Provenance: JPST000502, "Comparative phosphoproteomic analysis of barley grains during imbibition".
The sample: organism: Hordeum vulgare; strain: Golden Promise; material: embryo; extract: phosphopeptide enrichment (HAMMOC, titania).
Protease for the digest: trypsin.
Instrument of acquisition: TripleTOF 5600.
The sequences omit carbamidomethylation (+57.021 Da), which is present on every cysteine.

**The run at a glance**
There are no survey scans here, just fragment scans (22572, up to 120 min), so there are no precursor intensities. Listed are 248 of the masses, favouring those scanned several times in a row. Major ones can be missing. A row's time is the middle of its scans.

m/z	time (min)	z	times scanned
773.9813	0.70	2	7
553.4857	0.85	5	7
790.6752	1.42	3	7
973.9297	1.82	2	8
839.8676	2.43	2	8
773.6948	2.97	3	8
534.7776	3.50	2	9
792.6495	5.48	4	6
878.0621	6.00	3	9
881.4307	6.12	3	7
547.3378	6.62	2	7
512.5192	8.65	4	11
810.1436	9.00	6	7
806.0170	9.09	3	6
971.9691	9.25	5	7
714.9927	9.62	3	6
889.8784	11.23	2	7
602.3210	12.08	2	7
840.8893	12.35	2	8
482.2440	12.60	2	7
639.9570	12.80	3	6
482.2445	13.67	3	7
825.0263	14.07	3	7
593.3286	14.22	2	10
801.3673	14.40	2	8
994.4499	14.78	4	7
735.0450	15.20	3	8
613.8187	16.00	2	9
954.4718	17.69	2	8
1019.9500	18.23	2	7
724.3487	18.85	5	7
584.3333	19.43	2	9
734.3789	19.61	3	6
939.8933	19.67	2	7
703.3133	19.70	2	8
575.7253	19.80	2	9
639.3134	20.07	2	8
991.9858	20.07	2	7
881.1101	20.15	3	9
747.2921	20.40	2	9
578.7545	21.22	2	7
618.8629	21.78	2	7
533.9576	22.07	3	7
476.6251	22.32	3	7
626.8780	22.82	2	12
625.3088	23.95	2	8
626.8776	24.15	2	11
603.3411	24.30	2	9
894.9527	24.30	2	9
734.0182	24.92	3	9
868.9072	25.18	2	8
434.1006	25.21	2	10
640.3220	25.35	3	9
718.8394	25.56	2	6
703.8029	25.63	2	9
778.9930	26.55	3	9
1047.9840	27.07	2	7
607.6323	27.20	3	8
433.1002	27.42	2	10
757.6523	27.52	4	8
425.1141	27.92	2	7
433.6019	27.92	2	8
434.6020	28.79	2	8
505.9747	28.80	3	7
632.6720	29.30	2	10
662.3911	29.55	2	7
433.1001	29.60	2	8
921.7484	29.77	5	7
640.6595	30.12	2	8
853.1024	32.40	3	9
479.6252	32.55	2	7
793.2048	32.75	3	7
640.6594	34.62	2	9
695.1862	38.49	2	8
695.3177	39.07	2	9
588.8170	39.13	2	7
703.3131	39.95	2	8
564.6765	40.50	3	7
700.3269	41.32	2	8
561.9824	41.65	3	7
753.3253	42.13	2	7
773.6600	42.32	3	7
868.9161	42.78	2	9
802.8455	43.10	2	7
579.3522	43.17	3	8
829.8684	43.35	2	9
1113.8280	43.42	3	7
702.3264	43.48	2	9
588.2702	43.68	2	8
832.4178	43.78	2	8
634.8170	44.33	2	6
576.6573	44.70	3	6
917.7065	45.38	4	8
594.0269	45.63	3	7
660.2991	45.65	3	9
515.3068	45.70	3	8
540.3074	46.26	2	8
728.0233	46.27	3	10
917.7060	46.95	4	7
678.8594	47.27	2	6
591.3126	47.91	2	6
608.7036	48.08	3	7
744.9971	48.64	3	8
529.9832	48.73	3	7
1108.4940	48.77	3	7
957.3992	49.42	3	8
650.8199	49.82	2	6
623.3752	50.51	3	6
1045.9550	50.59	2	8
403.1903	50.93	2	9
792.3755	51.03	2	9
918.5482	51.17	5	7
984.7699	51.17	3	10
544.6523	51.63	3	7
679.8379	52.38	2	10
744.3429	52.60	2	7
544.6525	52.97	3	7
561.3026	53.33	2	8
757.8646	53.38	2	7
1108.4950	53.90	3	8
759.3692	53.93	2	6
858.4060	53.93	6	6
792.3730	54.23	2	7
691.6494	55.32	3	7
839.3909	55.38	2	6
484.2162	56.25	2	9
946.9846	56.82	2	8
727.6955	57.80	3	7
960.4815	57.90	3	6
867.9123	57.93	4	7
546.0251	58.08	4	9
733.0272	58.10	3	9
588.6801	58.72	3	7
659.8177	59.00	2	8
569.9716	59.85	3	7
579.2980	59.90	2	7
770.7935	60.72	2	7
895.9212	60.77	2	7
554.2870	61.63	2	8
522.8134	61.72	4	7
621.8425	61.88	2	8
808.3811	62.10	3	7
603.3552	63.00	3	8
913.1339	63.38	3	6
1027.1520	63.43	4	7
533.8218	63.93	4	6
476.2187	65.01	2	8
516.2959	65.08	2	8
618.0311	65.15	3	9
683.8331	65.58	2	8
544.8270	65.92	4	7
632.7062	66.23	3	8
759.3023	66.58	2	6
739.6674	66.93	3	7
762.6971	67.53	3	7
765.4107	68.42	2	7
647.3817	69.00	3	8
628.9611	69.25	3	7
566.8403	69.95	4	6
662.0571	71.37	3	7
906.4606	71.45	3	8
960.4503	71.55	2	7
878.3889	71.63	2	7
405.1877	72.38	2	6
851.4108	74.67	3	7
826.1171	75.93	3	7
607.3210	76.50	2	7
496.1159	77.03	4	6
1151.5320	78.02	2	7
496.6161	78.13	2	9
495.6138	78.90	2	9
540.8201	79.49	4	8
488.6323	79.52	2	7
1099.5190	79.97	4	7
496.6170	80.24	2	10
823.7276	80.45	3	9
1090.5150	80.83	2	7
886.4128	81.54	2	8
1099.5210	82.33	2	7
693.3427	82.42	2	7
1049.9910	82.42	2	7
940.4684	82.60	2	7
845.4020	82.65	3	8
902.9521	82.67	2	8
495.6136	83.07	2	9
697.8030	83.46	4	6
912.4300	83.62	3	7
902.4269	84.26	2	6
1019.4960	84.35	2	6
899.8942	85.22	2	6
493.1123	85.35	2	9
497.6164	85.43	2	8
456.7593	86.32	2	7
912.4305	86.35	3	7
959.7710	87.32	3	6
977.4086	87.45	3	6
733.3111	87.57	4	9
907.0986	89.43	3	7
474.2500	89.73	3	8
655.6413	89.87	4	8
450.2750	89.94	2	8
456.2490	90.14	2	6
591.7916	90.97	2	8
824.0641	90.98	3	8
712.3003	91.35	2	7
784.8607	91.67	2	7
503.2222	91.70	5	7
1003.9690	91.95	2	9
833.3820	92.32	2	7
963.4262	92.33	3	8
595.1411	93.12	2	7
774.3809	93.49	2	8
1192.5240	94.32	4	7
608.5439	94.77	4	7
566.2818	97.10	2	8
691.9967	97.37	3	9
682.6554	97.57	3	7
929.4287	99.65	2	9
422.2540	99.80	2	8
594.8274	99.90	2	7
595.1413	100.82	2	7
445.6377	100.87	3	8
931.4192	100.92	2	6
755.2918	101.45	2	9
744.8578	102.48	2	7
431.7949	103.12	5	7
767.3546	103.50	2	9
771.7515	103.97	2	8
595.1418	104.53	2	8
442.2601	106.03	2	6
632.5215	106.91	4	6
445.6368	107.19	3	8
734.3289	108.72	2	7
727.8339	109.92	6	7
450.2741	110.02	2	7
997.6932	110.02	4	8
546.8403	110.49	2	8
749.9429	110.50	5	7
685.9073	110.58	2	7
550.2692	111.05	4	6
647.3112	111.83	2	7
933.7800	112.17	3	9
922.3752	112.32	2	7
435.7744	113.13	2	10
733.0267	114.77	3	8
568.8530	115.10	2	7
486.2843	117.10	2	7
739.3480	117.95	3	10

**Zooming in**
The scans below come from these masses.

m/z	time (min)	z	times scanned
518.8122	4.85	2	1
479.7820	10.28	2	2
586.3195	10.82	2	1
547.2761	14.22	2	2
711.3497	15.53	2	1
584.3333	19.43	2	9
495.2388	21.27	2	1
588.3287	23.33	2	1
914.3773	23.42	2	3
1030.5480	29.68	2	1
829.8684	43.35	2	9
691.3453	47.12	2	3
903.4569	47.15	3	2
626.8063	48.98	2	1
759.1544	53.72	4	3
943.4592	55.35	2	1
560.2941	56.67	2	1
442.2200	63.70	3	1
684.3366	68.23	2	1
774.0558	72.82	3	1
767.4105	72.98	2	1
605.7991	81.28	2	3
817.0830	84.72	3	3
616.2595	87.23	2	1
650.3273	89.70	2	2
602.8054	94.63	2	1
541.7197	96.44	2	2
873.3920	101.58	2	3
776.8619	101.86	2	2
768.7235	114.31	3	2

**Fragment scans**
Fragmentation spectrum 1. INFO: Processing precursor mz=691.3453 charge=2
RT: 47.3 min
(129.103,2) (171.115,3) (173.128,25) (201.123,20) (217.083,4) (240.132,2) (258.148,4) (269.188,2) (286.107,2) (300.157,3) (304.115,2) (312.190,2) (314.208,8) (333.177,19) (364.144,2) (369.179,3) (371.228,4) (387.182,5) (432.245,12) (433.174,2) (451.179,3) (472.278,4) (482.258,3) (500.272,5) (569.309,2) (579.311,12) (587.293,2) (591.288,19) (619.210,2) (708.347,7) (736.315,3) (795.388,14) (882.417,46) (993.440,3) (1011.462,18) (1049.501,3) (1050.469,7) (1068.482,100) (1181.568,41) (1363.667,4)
Fragment assignments: 1068.482 -> y10, 882.417 -> y8, 1181.568 -> y11, 173.128 -> a2, 201.123 -> b2, 333.177 -> y3, 591.288 -> y11(2+), 1011.462 -> y9, 795.388 -> y7, 432.245 -> y4, 579.311 -> y5, 314.208 -> b3, 1050.469 -> y10-18, 500.272 -> b5, 217.083 -> ES internal, 371.228 -> b4, 472.278 -> a5, 258.148 -> y2-18, 300.157 -> LGE internal, 482.258 -> b5-18, 451.179 -> SSEF internal, 304.115 -> ESS internal, 129.103 -> y1-18
Match: SLLGESSEFVGEK
Posterior probability: 0.99

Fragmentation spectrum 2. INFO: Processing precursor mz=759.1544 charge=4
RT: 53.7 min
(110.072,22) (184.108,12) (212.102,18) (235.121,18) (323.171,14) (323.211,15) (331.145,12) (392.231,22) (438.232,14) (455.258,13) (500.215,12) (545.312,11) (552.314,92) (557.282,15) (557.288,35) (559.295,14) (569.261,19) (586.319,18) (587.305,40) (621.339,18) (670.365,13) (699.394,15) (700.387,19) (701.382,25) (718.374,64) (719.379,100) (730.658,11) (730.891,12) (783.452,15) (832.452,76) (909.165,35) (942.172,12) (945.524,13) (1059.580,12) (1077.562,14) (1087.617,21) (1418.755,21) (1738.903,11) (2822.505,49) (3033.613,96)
Fragment assignments: 552.314 -> y5, 718.374 -> y19(3+), 2822.505 -> y26, 909.165 -> y25(3+), 110.072 -> imm(H), 621.339 -> y6-98, 212.102 -> b2, 557.282 -> PPGAPH internal, 323.171 -> PPGA internal, 438.232 -> y4-17, 455.258 -> y4, 184.108 -> a2, 1738.903 -> y15
Match: NPPPGAPHLIVTTPEIEGLRPKS[Phospho]PPPKN
Posterior probability: 0.85

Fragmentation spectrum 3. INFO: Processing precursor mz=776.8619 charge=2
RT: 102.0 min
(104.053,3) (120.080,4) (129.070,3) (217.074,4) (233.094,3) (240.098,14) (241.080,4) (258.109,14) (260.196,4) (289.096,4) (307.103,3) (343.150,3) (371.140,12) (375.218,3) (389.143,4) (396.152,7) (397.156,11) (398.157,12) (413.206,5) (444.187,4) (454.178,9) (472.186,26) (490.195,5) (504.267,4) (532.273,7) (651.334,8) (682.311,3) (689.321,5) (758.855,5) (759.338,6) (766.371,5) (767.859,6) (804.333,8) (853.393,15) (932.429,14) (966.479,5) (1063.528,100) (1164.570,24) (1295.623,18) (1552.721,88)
Fragment assignments: 1063.528 -> y9, 1552.721 -> parent, 472.186 -> b4-18, 1164.570 -> y10, 1295.623 -> y11, 853.393 -> y7, 240.098 -> b2-18, 258.109 -> b2, 371.140 -> b3-18, 651.334 -> y5, 532.273 -> y9(2+), 767.859 -> parent-18(2+), 966.479 -> y8, 490.195 -> b4, 766.371 -> y6, 389.143 -> b3, 241.080 -> b2-17, 260.196 -> y2, 120.080 -> imm(F), 504.267 -> y4, 104.053 -> imm(M), 375.218 -> y3, 682.311 -> b6-18, 233.094 -> MT internal
Match: EQMTPLSDFEDKL
Posterior probability: 0.99

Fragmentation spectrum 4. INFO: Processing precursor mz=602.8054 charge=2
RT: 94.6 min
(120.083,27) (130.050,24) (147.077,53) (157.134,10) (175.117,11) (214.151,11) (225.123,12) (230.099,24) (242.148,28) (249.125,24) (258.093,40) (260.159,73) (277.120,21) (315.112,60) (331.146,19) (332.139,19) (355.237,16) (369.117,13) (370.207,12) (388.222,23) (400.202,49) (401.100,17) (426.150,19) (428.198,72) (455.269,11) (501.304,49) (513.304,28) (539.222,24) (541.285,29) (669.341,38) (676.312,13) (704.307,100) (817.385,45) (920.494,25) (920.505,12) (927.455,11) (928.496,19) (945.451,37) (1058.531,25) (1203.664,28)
Fragment assignments: 704.307 -> b6, 260.159 -> y2, 428.198 -> PCGL internal, 315.112 -> PCG internal, 147.077 -> y1, 501.304 -> y4, 817.385 -> b7, 258.093 -> PC internal, 669.341 -> PCGLIQ internal, 945.451 -> b8, 541.285 -> PCGLI internal, 242.148 -> y2-18, 120.083 -> imm(F), 1058.531 -> b9, 130.050 -> y1-17, 249.125 -> a2, 388.222 -> y3, 277.120 -> b2, 331.146 -> CGL internal, 928.496 -> y8, 355.237 -> LIQ internal, 676.312 -> a6, 370.207 -> y3-18, 927.455 -> b8-18
Match: FEPCGLIQLQ
Posterior probability: 0.99

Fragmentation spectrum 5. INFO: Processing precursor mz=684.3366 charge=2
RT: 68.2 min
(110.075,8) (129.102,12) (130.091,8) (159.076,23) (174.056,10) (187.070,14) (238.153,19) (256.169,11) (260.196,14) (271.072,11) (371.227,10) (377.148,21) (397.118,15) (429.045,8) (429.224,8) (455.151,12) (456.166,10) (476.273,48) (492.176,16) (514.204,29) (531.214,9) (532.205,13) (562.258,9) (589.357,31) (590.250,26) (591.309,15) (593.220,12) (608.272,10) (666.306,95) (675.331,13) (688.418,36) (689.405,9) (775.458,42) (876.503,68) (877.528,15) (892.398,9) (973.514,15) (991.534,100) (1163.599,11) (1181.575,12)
Fragment assignments: 991.534 -> y9, 876.503 -> y8, 476.273 -> y4, 775.458 -> y7, 688.418 -> y6, 589.357 -> y5, 159.076 -> a2, 377.148 -> b3, 492.176 -> b4, 591.309 -> y10(2+), 973.514 -> y9-18, 260.196 -> y2, 187.070 -> b2, 675.331 -> parent-18(2+), 593.220 -> b5, 129.102 -> y1-18, 1163.599 -> y10-18, 371.227 -> y3-18, 892.398 -> b8
Match: DAW[Trp->Kynurenin]DTSVISEIK
Posterior probability: 0.90

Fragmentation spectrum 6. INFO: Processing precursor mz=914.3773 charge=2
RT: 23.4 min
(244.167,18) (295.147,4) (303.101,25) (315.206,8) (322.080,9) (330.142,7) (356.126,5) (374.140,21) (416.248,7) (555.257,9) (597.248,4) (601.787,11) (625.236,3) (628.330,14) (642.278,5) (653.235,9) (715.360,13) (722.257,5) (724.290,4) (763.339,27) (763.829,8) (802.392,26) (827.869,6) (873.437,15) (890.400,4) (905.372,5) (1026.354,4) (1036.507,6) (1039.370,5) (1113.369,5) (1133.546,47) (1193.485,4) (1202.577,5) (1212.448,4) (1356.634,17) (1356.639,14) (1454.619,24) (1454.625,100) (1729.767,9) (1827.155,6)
Fragment assignments: 1133.546 -> y11, 763.339 -> y15(2+), 802.392 -> y8, 303.101 -> b2, 1454.619 -> y14, 374.140 -> b3, 244.167 -> y2, 873.437 -> y9, 628.330 -> y6, 1356.639 -> y14-98, 715.360 -> y7, 601.787 -> y12-98(2+), 653.235 -> PGS[Phospho]PYA internal, 322.080 -> PGS[Phospho] internal, 315.206 -> y3, 416.248 -> y4, 1036.507 -> y10, 827.869 -> y16(2+), 1202.577 -> y12-98, 905.372 -> parent-18(2+), 356.126 -> b3-18, 1026.354 -> b9
Match: [Acetyl]-MEAPGS[Phospho]PYASSPDTAPK
Posterior probability: 0.99

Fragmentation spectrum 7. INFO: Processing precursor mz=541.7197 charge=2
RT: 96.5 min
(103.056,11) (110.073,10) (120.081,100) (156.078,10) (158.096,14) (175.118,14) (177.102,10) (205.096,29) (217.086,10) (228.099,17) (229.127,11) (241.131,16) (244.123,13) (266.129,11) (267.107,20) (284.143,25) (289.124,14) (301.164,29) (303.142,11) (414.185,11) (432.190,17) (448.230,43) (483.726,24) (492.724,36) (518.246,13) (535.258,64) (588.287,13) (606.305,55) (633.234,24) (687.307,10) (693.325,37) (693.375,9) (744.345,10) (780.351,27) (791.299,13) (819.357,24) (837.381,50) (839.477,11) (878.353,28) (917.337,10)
Fragment assignments: 120.081 -> imm(F), 535.258 -> y5-98, 606.305 -> y6-98, 837.381 -> y9-98, 448.230 -> y4-98, 693.325 -> y7-98, 492.724 -> parent-98(2+), 205.096 -> b2, 301.164 -> y3-98, 780.351 -> y8-98, 633.234 -> y5, 432.190 -> b5-18, 175.118 -> y1, 791.299 -> y7, 177.102 -> a2, 917.337 -> y9-18
Match: FGSSASFGS[Phospho]R
Posterior probability: 0.98

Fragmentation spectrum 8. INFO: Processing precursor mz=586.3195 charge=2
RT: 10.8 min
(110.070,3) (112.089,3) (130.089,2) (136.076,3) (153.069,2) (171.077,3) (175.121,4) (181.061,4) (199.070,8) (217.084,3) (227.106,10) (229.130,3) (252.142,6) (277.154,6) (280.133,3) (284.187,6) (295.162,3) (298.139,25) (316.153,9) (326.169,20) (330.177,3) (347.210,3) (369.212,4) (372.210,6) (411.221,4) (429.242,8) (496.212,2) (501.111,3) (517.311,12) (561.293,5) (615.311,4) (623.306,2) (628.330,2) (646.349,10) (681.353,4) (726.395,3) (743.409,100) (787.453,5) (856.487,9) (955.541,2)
Fragment assignments: 743.409 -> y7, 298.139 -> b3-18, 517.311 -> y5, 646.349 -> y6, 227.106 -> PE internal, 316.153 -> b3, 856.487 -> y8, 199.070 -> b2-18, 429.242 -> b4, 372.210 -> y7(2+), 411.221 -> b4-18, 175.121 -> y1, 217.084 -> b2, 229.130 -> y2-17, 330.177 -> y3-17, 726.395 -> y7-17, 112.089 -> imm(R-17), 347.210 -> y3, 955.541 -> y9, 628.330 -> y6-18
Match: ESVLPEAVTAR
Posterior probability: 0.99

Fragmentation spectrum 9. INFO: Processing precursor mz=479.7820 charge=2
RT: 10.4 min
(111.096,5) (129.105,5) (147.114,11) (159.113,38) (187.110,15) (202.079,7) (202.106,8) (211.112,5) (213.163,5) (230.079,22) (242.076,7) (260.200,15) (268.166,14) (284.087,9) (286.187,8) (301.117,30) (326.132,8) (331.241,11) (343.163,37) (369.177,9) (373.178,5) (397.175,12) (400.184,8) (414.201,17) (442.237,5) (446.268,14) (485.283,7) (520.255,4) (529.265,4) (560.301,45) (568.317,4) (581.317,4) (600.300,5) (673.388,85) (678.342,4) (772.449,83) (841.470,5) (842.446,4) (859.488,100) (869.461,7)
Fragment assignments: 859.488 -> y8, 673.388 -> y6, 772.449 -> y7, 560.301 -> y5, 159.113 -> a2, 343.163 -> LND internal, 301.117 -> NDA internal, 230.079 -> ND internal, 414.201 -> LNDA internal, 187.110 -> b2, 260.200 -> y2, 268.166 -> b3-18, 446.268 -> y4, 147.114 -> y1, 331.241 -> y3, 213.163 -> VL internal, 841.470 -> y8-18, 842.446 -> y8-17
Match: VSVLNDALK
Posterior probability: 0.99

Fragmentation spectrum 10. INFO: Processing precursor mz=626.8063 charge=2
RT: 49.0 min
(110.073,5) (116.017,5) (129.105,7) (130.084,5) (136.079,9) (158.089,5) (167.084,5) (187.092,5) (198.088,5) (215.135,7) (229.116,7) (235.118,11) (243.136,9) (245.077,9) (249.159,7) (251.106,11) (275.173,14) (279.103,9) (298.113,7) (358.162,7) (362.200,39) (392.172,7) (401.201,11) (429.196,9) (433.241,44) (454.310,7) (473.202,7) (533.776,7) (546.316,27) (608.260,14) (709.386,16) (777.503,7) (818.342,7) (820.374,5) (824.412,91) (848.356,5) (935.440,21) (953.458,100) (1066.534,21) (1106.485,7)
Fragment assignments: 953.458 -> y9, 824.412 -> y8, 433.241 -> y5, 362.200 -> y4, 546.316 -> y6, 1066.534 -> y10, 935.440 -> y9-18, 709.386 -> y7, 275.173 -> y3, 401.201 -> a4, 136.079 -> imm(Y), 245.077 -> ED internal, 429.196 -> b4, 229.116 -> DI internal, 358.162 -> DIE internal, 533.776 -> y10(2+), 1106.485 -> b11, 130.084 -> y1-17, 820.374 -> b7
Match: ADIEDYLASGAK
Posterior probability: 0.99

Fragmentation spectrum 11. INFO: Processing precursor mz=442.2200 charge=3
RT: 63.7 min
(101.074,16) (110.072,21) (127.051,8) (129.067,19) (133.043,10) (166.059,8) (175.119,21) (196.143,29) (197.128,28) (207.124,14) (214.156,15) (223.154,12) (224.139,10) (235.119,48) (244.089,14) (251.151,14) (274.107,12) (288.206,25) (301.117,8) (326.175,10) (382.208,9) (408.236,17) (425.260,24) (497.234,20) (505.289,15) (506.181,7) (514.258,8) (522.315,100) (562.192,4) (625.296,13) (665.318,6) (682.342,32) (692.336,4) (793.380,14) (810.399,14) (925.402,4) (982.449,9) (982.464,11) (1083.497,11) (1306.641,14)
Fragment assignments: 522.315 -> y4, 235.119 -> PH internal, 682.342 -> y5, 288.206 -> y2, 425.260 -> y3, 110.072 -> imm(H), 175.119 -> y1, 497.234 -> b5-18, 408.236 -> y3-17, 214.156 -> a2, 505.289 -> y4-17, 207.124 -> PH-28 internal, 251.151 -> HL internal, 793.380 -> y6-17, 810.399 -> y6, 625.296 -> b6-18, 223.154 -> HL-28 internal, 1083.497 -> y9, 224.139 -> b2-18, 133.043 -> imm(C(cam)), 982.449 -> y8, 382.208 -> b4-18, 665.318 -> y5-17
Match: QITGDQCPHLR
Posterior probability: 0.99

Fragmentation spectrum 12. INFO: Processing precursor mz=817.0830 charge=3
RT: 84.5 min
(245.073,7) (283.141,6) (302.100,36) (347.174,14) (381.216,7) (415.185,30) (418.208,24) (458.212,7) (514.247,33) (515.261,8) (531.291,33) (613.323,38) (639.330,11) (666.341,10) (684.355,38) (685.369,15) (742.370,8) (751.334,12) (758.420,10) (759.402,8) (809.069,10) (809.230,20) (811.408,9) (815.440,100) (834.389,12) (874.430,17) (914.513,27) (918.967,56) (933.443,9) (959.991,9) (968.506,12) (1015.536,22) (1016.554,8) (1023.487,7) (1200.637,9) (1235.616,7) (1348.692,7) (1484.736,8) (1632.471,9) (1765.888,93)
Fragment assignments: 815.440 -> y8, 1765.888 -> y18, 918.967 -> y19(2+), 684.355 -> b7, 613.323 -> b6, 302.100 -> b3, 531.291 -> y5, 514.247 -> b5, 415.185 -> b4, 914.513 -> y9, 418.208 -> y4, 1015.536 -> y10, 874.430 -> y18-18(2+), 347.174 -> y3, 968.506 -> y20(2+), 758.420 -> y7, 666.341 -> b7-18, 959.991 -> y20-17(2+), 1200.637 -> y12, 811.408 -> parent-17(3+), 742.370 -> y15(2+), 245.073 -> b2, 283.141 -> PGQ internal
Match: DEGLVVAPGQGPEGQTVGNIIAGDR
Posterior probability: 0.99

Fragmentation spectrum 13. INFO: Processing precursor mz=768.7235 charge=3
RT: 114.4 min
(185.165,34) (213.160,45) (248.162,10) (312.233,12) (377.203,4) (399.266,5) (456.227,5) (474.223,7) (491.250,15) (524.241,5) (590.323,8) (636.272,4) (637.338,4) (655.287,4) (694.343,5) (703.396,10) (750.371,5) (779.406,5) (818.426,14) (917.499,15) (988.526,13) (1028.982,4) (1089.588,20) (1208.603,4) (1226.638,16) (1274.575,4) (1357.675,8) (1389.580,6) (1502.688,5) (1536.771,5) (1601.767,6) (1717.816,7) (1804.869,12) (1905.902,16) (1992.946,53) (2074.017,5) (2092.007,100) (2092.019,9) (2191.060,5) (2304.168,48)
Fragment assignments: 2092.007 -> y19, 1992.946 -> y18, 2304.168 -> parent, 213.160 -> b2, 185.165 -> a2, 1089.588 -> y10, 1226.638 -> y11, 1905.902 -> y17, 491.250 -> y4, 917.499 -> y8, 818.426 -> y7, 988.526 -> y9, 1804.869 -> y16, 312.233 -> b3, 703.396 -> y6, 248.162 -> y2, 590.323 -> y5, 1357.675 -> y12, 1717.816 -> y15, 474.223 -> y4-17, 1601.767 -> b15, 694.343 -> b13(2+), 2191.060 -> y20, 399.266 -> b4, 2074.017 -> y19-18, 779.406 -> y14(2+), 377.203 -> y3
Match: LVVSTSCSLMHTAVDLVNETK
Posterior probability: 0.99

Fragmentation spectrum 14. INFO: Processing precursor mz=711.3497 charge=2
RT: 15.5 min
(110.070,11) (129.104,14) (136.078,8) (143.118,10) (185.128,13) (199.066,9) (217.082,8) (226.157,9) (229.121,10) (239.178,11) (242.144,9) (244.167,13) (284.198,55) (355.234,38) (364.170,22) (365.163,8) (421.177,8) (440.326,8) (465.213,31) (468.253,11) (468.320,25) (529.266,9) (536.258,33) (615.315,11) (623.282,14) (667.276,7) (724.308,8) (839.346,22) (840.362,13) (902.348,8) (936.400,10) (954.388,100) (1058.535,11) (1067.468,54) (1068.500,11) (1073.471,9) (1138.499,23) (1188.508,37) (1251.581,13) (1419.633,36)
Fragment assignments: 954.388 -> y9, 284.198 -> b3, 1067.468 -> y10, 355.234 -> b4, 536.258 -> y5, 465.213 -> y4, 468.320 -> b5, 1138.499 -> y11, 839.346 -> y8, 364.170 -> y3, 129.104 -> y1-18, 623.282 -> y6, 1251.581 -> y12, 185.128 -> LA internal, 1058.535 -> b11, 143.118 -> a2, 217.082 -> ES internal, 440.326 -> a5
Match: GILAIDESSATCGK
Posterior probability: 0.99

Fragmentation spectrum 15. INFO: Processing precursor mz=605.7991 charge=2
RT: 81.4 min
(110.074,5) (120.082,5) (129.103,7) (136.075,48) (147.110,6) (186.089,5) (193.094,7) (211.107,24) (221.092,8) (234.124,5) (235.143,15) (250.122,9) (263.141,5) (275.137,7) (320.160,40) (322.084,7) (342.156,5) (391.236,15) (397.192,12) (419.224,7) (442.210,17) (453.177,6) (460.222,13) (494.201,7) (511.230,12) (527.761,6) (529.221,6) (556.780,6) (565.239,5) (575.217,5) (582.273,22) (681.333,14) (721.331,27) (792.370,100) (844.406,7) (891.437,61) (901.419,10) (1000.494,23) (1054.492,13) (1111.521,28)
Fragment assignments: 136.075 -> imm(Y), 1111.521 -> y9, 1054.492 -> y8, 901.419 -> b8, 129.103 -> a2, 147.110 -> y1, 527.761 -> y8(2+), 120.082 -> imm(F)
Match: VGGAIY[Phospho]FLYK
Posterior probability: 0.25
Alternatives: VGGAIYFLY[Phospho]K (prob. 0.20)
Localization is not certain.

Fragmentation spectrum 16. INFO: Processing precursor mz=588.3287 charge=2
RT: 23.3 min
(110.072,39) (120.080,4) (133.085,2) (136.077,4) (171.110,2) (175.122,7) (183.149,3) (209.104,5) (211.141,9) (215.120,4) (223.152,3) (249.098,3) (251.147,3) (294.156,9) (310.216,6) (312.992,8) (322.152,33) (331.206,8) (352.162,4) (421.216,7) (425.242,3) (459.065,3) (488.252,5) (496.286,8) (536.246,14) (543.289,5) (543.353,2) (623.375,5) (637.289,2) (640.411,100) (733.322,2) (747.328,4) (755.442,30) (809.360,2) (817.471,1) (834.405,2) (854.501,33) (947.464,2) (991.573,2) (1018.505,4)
Fragment assignments: 640.411 -> y6, 110.072 -> imm(H), 322.152 -> b3, 854.501 -> y8, 755.442 -> y7, 536.246 -> b5, 211.141 -> PL internal, 294.156 -> a3, 496.286 -> y9(2+), 331.206 -> y3, 175.122 -> y1, 421.216 -> b4, 209.104 -> AH internal, 623.375 -> y6-17, 352.162 -> HVD internal, 183.149 -> PL-28 internal, 543.353 -> y5, 991.573 -> y9
Match: [Acetyl]-AAHVDPLVVGR
Posterior probability: 0.99

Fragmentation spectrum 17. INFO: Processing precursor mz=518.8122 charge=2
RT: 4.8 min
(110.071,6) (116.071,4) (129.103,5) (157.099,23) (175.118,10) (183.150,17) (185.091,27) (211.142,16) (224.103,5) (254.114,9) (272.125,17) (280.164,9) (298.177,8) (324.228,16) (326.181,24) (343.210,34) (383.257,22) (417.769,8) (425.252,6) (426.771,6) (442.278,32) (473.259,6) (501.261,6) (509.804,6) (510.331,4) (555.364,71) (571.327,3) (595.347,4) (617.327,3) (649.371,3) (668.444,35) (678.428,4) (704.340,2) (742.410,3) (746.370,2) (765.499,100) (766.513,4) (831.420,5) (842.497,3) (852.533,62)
Fragment assignments: 765.499 -> y7, 555.364 -> y5, 852.533 -> y8, 668.444 -> y6, 343.210 -> y3, 442.278 -> y4, 185.091 -> b2, 326.181 -> y3-17, 157.099 -> a2, 383.257 -> y7(2+), 272.125 -> b3, 324.228 -> PLL internal, 175.118 -> y1, 254.114 -> b3-18, 280.164 -> SPL-18 internal, 298.177 -> SPL internal, 417.769 -> y8-18(2+), 425.252 -> y4-17, 426.771 -> y8(2+), 509.804 -> parent-18(2+), 595.347 -> b6
Match: SPSPLLVPAR
Posterior probability: 0.99

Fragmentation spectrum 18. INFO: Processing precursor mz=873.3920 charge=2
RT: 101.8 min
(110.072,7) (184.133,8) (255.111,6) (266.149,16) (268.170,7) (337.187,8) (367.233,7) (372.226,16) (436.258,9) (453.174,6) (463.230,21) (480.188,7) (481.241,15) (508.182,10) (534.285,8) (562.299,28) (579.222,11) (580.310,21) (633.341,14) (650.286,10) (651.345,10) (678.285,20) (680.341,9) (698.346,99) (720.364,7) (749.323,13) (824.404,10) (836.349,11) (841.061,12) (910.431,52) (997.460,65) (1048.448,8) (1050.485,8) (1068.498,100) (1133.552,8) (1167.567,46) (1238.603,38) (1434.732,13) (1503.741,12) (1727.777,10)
Fragment assignments: 1068.498 -> y12, 698.346 -> y8, 997.460 -> y11, 910.431 -> y10, 1167.567 -> y13, 1238.603 -> y14, 580.310 -> b7-98, 678.285 -> b7, 372.226 -> y4, 481.241 -> b6-98, 749.323 -> b8, 1434.732 -> y16, 1503.741 -> y17-98, 579.222 -> b6, 836.349 -> b9, 508.182 -> b5, 824.404 -> parent-98(2+), 651.345 -> b8-98, 680.341 -> y8-18, 1048.448 -> b11, 1050.485 -> y12-18, 480.188 -> a5, 367.233 -> PVAV internal
Match: GSS[Phospho]PVAVASPDPGGDAGPK
Posterior probability: 0.80
Alternatives: GS[Phospho]SPVAVASPDPGGDAGPK (prob. 0.20)
Localization is not certain.

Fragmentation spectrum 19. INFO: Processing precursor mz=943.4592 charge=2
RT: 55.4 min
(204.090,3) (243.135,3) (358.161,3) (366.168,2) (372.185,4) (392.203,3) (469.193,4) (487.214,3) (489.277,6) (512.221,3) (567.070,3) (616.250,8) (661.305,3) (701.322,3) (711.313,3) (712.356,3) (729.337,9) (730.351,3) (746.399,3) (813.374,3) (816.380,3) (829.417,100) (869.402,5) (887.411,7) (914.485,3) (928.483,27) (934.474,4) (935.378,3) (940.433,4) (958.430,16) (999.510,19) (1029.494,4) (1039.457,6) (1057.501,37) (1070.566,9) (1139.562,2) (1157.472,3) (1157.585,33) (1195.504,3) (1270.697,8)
Fragment assignments: 829.417 -> y9, 1057.501 -> b10, 1157.585 -> y13, 928.483 -> y10, 999.510 -> y11, 958.430 -> b9, 1070.566 -> y12, 729.337 -> b6, 616.250 -> b5, 1270.697 -> y14, 887.411 -> b8, 489.277 -> y5, 869.402 -> b8-18, 469.193 -> b4-18, 940.433 -> b9-18, 934.474 -> parent-18(2+), 243.135 -> LE internal, 711.313 -> b6-18, 358.161 -> b3, 1139.562 -> y13-18
Match: EDLEEISAAVPAGDVAGSR
Posterior probability: 0.90

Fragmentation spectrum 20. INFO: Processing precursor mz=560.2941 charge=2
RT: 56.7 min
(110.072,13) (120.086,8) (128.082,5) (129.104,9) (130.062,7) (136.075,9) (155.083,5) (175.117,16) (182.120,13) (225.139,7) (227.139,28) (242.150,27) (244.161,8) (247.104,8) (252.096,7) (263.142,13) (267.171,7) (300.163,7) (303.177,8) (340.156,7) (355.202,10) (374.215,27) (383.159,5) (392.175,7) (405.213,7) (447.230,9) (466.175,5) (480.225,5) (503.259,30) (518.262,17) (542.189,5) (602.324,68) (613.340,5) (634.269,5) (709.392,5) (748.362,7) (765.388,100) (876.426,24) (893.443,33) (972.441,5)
Fragment assignments: 765.388 -> y6, 602.324 -> y5, 893.443 -> y7, 503.259 -> y4, 227.139 -> b2, 242.150 -> LQ internal, 374.215 -> y3, 876.426 -> y7-17, 518.262 -> b4, 175.117 -> y1, 355.202 -> b3, 136.075 -> imm(Y), 447.230 -> y7(2+), 303.177 -> y2, 405.213 -> LQY internal, 748.362 -> y6-17
Match: [Acetyl]-ALQYVEAQR
Posterior probability: 0.99

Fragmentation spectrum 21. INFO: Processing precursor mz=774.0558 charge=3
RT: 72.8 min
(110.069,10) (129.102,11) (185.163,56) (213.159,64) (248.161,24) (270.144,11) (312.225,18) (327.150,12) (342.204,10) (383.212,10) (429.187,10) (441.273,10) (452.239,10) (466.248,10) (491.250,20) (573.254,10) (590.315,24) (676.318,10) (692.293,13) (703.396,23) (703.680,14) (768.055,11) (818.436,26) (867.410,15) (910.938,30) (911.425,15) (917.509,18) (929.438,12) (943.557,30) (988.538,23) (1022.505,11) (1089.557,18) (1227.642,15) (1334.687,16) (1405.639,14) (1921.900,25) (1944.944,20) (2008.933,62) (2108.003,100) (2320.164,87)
Against scan 13, the neutral mass is about 16.00 Da heavier. Shared peaks include that scan's b3, y2, y4, y5, y6, y7, y8 and y9. Shifted by that mass: that scan's y17 to 1921.900, y18 to 2008.933, y19 to 2108.003.
Fragment assignments: 2108.003 -> y19, 2320.164 -> parent, 213.159 -> b2, 2008.933 -> y18, 185.163 -> a2, 910.938 -> y16(2+), 818.436 -> y7, 1921.900 -> y17, 248.161 -> y2, 590.315 -> y5, 988.538 -> y9, 703.396 -> y6, 491.250 -> y4, 1944.944 -> y18-64, 917.509 -> y8, 312.225 -> b3, 1089.557 -> y10, 867.410 -> y15(2+), 129.102 -> y1-18, 768.055 -> parent-18(3+), 110.069 -> imm(H)
Match: LVVSTSCSLM[Oxidation]HTAVDLVNETK
Posterior probability: 0.99

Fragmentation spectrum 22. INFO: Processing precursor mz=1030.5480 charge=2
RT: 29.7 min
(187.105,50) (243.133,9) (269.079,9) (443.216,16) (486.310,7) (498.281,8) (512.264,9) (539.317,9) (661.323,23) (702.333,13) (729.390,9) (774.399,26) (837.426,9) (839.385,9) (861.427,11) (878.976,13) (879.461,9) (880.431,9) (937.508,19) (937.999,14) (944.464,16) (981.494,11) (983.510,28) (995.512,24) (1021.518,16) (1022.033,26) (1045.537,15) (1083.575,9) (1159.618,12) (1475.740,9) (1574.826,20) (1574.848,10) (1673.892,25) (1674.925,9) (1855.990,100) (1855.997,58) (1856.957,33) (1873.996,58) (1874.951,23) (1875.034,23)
Fragment assignments: 1855.990 -> b18-18, 1873.996 -> b18, 187.105 -> y2, 1856.957 -> b18-17, 1022.033 -> parent-17(2+), 774.399 -> b7, 1673.892 -> b16, 661.323 -> b6, 1574.826 -> b15, 944.464 -> b9-18, 443.216 -> b4, 1045.537 -> b10-18, 861.427 -> b8, 1475.740 -> b14, 243.133 -> b2
Match: EIAEAFLSTTINNAVVTVPA
Posterior probability: 0.90

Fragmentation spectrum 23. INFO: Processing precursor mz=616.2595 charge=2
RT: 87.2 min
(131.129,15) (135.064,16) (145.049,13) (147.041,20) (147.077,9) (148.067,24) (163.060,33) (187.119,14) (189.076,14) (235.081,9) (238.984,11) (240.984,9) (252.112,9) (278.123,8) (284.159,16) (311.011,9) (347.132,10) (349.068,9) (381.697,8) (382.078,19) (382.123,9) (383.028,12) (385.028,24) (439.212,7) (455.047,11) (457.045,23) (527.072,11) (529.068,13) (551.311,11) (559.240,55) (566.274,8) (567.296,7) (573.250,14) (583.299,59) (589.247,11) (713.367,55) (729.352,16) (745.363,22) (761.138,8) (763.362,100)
Fragment assignments: -
Match: unidentified

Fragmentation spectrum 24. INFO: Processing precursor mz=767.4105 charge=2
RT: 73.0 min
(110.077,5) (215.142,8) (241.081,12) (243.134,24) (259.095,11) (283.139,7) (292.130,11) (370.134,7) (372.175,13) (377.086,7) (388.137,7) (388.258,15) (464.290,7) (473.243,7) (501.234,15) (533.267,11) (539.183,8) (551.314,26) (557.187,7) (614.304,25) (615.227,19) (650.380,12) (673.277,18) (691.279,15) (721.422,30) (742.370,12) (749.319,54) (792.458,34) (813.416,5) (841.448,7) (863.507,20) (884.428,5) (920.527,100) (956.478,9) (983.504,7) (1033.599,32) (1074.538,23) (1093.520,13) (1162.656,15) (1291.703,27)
Fragment assignments: 920.527 -> y10, 792.458 -> y8, 1033.599 -> y11, 721.422 -> y7, 1291.703 -> y13, 551.314 -> y5, 614.304 -> b5, 243.134 -> b2, 863.507 -> y9, 1162.656 -> y12, 388.258 -> y4, 372.175 -> b3, 650.380 -> y6, 241.081 -> EE-18 internal, 742.370 -> b7, 259.095 -> EE internal, 292.130 -> YAG internal, 215.142 -> a2, 983.504 -> b10, 388.137 -> EEE internal, 884.428 -> b9
Match: IEEELGAAAVYAGLK
Posterior probability: 0.99

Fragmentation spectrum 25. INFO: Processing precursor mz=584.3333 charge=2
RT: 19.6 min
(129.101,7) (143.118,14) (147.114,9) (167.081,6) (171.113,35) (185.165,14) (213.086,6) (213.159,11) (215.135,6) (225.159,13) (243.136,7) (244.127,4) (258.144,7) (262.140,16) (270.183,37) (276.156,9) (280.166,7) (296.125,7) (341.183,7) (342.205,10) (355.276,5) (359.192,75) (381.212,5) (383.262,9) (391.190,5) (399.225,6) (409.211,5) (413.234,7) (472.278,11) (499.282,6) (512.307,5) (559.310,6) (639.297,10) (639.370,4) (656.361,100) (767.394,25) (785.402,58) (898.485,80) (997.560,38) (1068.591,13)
Fragment assignments: 656.361 -> y6, 898.485 -> y8, 359.192 -> y3, 785.402 -> y7, 997.560 -> y9, 270.183 -> b3, 171.113 -> b2, 767.394 -> y7-18, 262.140 -> y2, 185.165 -> VI-28 internal, 143.118 -> a2, 1068.591 -> y10, 213.159 -> VI internal, 472.278 -> y4, 342.205 -> VIE internal, 383.262 -> b4, 147.114 -> y1, 243.136 -> IE internal, 129.101 -> y1-18, 341.183 -> y3-18, 499.282 -> y9(2+), 559.310 -> y5, 213.086 -> PD internal, 512.307 -> b5, 244.127 -> y2-18
Match: VAVIEPSLPDK
Posterior probability: 0.99

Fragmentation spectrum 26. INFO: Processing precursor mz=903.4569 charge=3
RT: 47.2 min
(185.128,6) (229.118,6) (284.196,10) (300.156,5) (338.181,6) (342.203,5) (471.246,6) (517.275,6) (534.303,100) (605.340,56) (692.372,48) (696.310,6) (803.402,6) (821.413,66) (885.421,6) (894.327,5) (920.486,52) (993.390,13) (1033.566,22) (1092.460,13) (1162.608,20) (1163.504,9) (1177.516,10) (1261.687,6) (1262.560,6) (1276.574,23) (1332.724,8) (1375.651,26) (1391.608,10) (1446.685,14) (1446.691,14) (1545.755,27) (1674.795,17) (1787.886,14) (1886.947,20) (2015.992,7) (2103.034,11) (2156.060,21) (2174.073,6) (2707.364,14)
Fragment assignments: 534.303 -> y4, 821.413 -> y7, 605.340 -> y5, 920.486 -> y8, 692.372 -> y6, 1545.755 -> b15, 1375.651 -> b13, 1276.574 -> b12, 1033.566 -> y9, 2156.060 -> b21-18, 1886.947 -> b18, 1162.608 -> y10, 1674.795 -> b16, 1787.886 -> b17, 2707.364 -> parent, 1446.685 -> b14, 2103.034 -> b20, 1177.516 -> b11, 284.196 -> b3, 1332.724 -> y12, 2015.992 -> b19, 229.118 -> VE internal, 803.402 -> y7-18, 2174.073 -> b21, 471.246 -> ELVE internal, 517.275 -> y4-17, 338.181 -> y2, 1261.687 -> y11, 185.128 -> b2, 300.156 -> AVE internal, 342.203 -> VEL internal
Match: ALVPLES[Phospho]SADNVVAVELVESAPVYR selected as M+1
Posterior probability: 0.55
Alternatives: ALVPLESS[Phospho]ADNVVAVELVESAPVYR selected as M+1 (prob. 0.45)
Localization is not certain.

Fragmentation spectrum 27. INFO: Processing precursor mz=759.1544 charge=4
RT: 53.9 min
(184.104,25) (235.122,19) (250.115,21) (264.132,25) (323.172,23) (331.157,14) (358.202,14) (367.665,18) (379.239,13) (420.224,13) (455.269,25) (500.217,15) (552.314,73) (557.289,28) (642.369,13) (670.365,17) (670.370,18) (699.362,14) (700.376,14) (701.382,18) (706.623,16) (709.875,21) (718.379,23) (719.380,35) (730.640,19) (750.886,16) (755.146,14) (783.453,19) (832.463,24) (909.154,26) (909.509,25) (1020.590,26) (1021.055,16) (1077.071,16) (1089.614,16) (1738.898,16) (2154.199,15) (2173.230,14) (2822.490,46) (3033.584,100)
Fragment assignments: 3033.584 -> parent, 552.314 -> y5, 2822.490 -> y26, 909.154 -> y25(3+), 455.269 -> y4, 323.172 -> PPGA internal, 718.379 -> y19(3+), 730.640 -> y27(4+), 1077.071 -> y19(2+), 1738.898 -> y15, 358.202 -> y3, 420.224 -> PPPGA internal
Match: NPPPGAPHLIVTTPEIEGLRPKS[Phospho]PPPKN
Posterior probability: 0.45
Alternatives: NPPPGAPHLIVTT[Phospho]PEIEGLRPKSPPPKN (prob. 0.35); NPPPGAPHLIVT[Phospho]TPEIEGLRPKSPPPKN (prob. 0.10)
Localization is not certain.

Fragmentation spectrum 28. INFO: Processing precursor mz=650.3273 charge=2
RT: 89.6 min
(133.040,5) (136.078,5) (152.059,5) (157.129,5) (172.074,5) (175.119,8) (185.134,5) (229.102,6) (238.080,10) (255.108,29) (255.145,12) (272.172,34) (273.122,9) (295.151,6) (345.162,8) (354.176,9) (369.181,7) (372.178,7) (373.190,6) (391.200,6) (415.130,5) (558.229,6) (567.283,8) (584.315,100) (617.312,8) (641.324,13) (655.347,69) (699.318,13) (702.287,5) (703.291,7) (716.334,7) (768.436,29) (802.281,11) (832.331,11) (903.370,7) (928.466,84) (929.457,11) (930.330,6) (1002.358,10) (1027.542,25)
Fragment assignments: 584.315 -> y5, 928.466 -> y8, 655.347 -> y6, 272.172 -> y2, 768.436 -> y7, 255.108 -> b3-18, 1027.542 -> y9, 699.318 -> b7-17, 641.324 -> parent-18(2+), 255.145 -> y2-17, 273.122 -> b3, 354.176 -> b4-18, 567.283 -> y5-17, 175.119 -> y1, 716.334 -> b7, 373.190 -> VCL internal, 172.074 -> b2
Match: NGTVCLAPTNPR
Posterior probability: 0.99

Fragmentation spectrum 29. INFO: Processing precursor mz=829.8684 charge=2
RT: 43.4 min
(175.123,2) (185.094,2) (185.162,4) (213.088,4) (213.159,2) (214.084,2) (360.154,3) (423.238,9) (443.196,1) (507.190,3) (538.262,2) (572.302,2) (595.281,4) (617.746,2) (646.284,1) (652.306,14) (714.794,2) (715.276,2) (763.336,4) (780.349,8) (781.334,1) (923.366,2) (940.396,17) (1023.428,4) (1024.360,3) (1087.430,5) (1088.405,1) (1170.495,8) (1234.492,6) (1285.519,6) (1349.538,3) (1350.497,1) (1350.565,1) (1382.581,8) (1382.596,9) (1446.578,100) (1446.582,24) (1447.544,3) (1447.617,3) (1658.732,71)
Fragment assignments: 1446.578 -> y12, 1658.732 -> parent, 940.396 -> y8, 652.306 -> y6, 423.238 -> y3, 1382.581 -> y12-64, 780.349 -> y7, 1170.495 -> y10-64, 1234.492 -> y10, 1285.519 -> y11-64, 1087.430 -> y9, 763.336 -> y7-17, 595.281 -> y5, 185.162 -> a2, 213.088 -> PD internal, 1023.428 -> y9-64, 360.154 -> PDF internal, 1349.538 -> y11, 507.190 -> PDFM[Oxidation] internal, 714.794 -> y12-18(2+), 617.746 -> y10(2+), 213.159 -> b2, 715.276 -> y12-17(2+), 538.262 -> y4, 923.366 -> y8-17, 185.094 -> PD-28 internal, 572.302 -> b5
Match: VIPDFM[Oxidation]CQGGDFTR
Posterior probability: 0.99

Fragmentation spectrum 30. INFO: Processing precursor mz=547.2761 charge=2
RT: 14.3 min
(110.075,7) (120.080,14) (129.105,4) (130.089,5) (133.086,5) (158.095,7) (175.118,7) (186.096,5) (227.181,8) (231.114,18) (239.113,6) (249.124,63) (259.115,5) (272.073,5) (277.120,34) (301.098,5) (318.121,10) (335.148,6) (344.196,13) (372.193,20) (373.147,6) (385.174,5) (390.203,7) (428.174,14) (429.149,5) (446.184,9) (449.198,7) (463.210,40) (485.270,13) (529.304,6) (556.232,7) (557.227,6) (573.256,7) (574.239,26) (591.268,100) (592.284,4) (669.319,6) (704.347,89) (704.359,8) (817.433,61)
Fragment assignments: 591.268 -> y4, 704.347 -> y5, 249.124 -> a2, 817.433 -> y6, 463.210 -> y3, 277.120 -> b2, 574.239 -> y4-17, 372.193 -> b3-18, 120.080 -> imm(F), 485.270 -> b4-18, 318.121 -> y2-17, 446.184 -> y3-17, 390.203 -> b3, 175.118 -> y1, 158.095 -> y1-17, 573.256 -> y4-18, 335.148 -> y2
Match: EFLLQQCR
Posterior probability: 0.99

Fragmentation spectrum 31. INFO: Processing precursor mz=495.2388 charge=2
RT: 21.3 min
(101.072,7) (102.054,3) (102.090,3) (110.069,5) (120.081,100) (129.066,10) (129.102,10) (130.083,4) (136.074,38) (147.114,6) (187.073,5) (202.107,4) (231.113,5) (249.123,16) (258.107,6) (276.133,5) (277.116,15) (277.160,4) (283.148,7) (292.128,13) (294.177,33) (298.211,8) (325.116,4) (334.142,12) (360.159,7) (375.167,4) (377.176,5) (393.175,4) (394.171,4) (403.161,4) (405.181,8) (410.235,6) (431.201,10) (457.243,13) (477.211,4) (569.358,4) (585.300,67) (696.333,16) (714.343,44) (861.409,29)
Fragment assignments: 120.081 -> imm(F), 585.300 -> y5, 714.343 -> y6, 136.074 -> imm(Y), 294.177 -> y2, 861.409 -> y7, 249.123 -> FE-28 internal, 696.333 -> y6-18, 277.116 -> FE internal, 292.128 -> GAY internal, 457.243 -> y3, 129.102 -> y1-18, 129.066 -> b2, 405.181 -> b4, 101.072 -> a2, 147.114 -> y1, 258.107 -> EGA internal, 187.073 -> EG internal, 276.133 -> b3, 102.054 -> imm(E)
Match: GAFEGAYFK
Posterior probability: 0.99

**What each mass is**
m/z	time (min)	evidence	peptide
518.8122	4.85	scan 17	SPSPLLVPAR
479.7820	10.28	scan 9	VSVLNDALK
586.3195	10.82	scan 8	ESVLPEAVTAR
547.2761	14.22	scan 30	EFLLQQCR
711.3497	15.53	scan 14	GILAIDESSATCGK
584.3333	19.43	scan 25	VAVIEPSLPDK
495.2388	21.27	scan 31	GAFEGAYFK
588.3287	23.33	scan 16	[Acetyl]-AAHVDPLVVGR
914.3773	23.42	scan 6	[Acetyl]-MEAPGS[Phospho]PYASSPDTAPK
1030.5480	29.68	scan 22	EIAEAFLSTTINNAVVTVPA
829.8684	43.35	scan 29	VIPDFM[Oxidation]CQGGDFTR
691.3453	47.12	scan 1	SLLGESSEFVGEK
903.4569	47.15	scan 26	ALVPLES[Phospho]SADNVVAVELVESAPVYR selected as M+1 (site uncertain)
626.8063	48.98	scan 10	ADIEDYLASGAK
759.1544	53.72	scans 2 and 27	NPPPGAPHLIVTTPEIEGLRPKS[Phospho]PPPKN
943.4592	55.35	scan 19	EDLEEISAAVPAGDVAGSR
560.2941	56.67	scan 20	[Acetyl]-ALQYVEAQR
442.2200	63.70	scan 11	QITGDQCPHLR
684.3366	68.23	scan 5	DAW[Trp->Kynurenin]DTSVISEIK
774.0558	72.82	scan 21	LVVSTSCSLM[Oxidation]HTAVDLVNETK
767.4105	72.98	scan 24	IEEELGAAAVYAGLK
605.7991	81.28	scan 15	VGGAIY[Phospho]FLYK (only a guess)
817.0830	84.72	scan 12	DEGLVVAPGQGPEGQTVGNIIAGDR
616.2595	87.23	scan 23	not assigned
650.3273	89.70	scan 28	NGTVCLAPTNPR
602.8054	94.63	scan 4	FEPCGLIQLQ
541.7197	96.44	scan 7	FGSSASFGS[Phospho]R
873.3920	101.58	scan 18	GSS[Phospho]PVAVASPDPGGDAGPK (site uncertain)
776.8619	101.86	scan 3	EQMTPLSDFEDKL
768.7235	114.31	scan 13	LVVSTSCSLMHTAVDLVNETK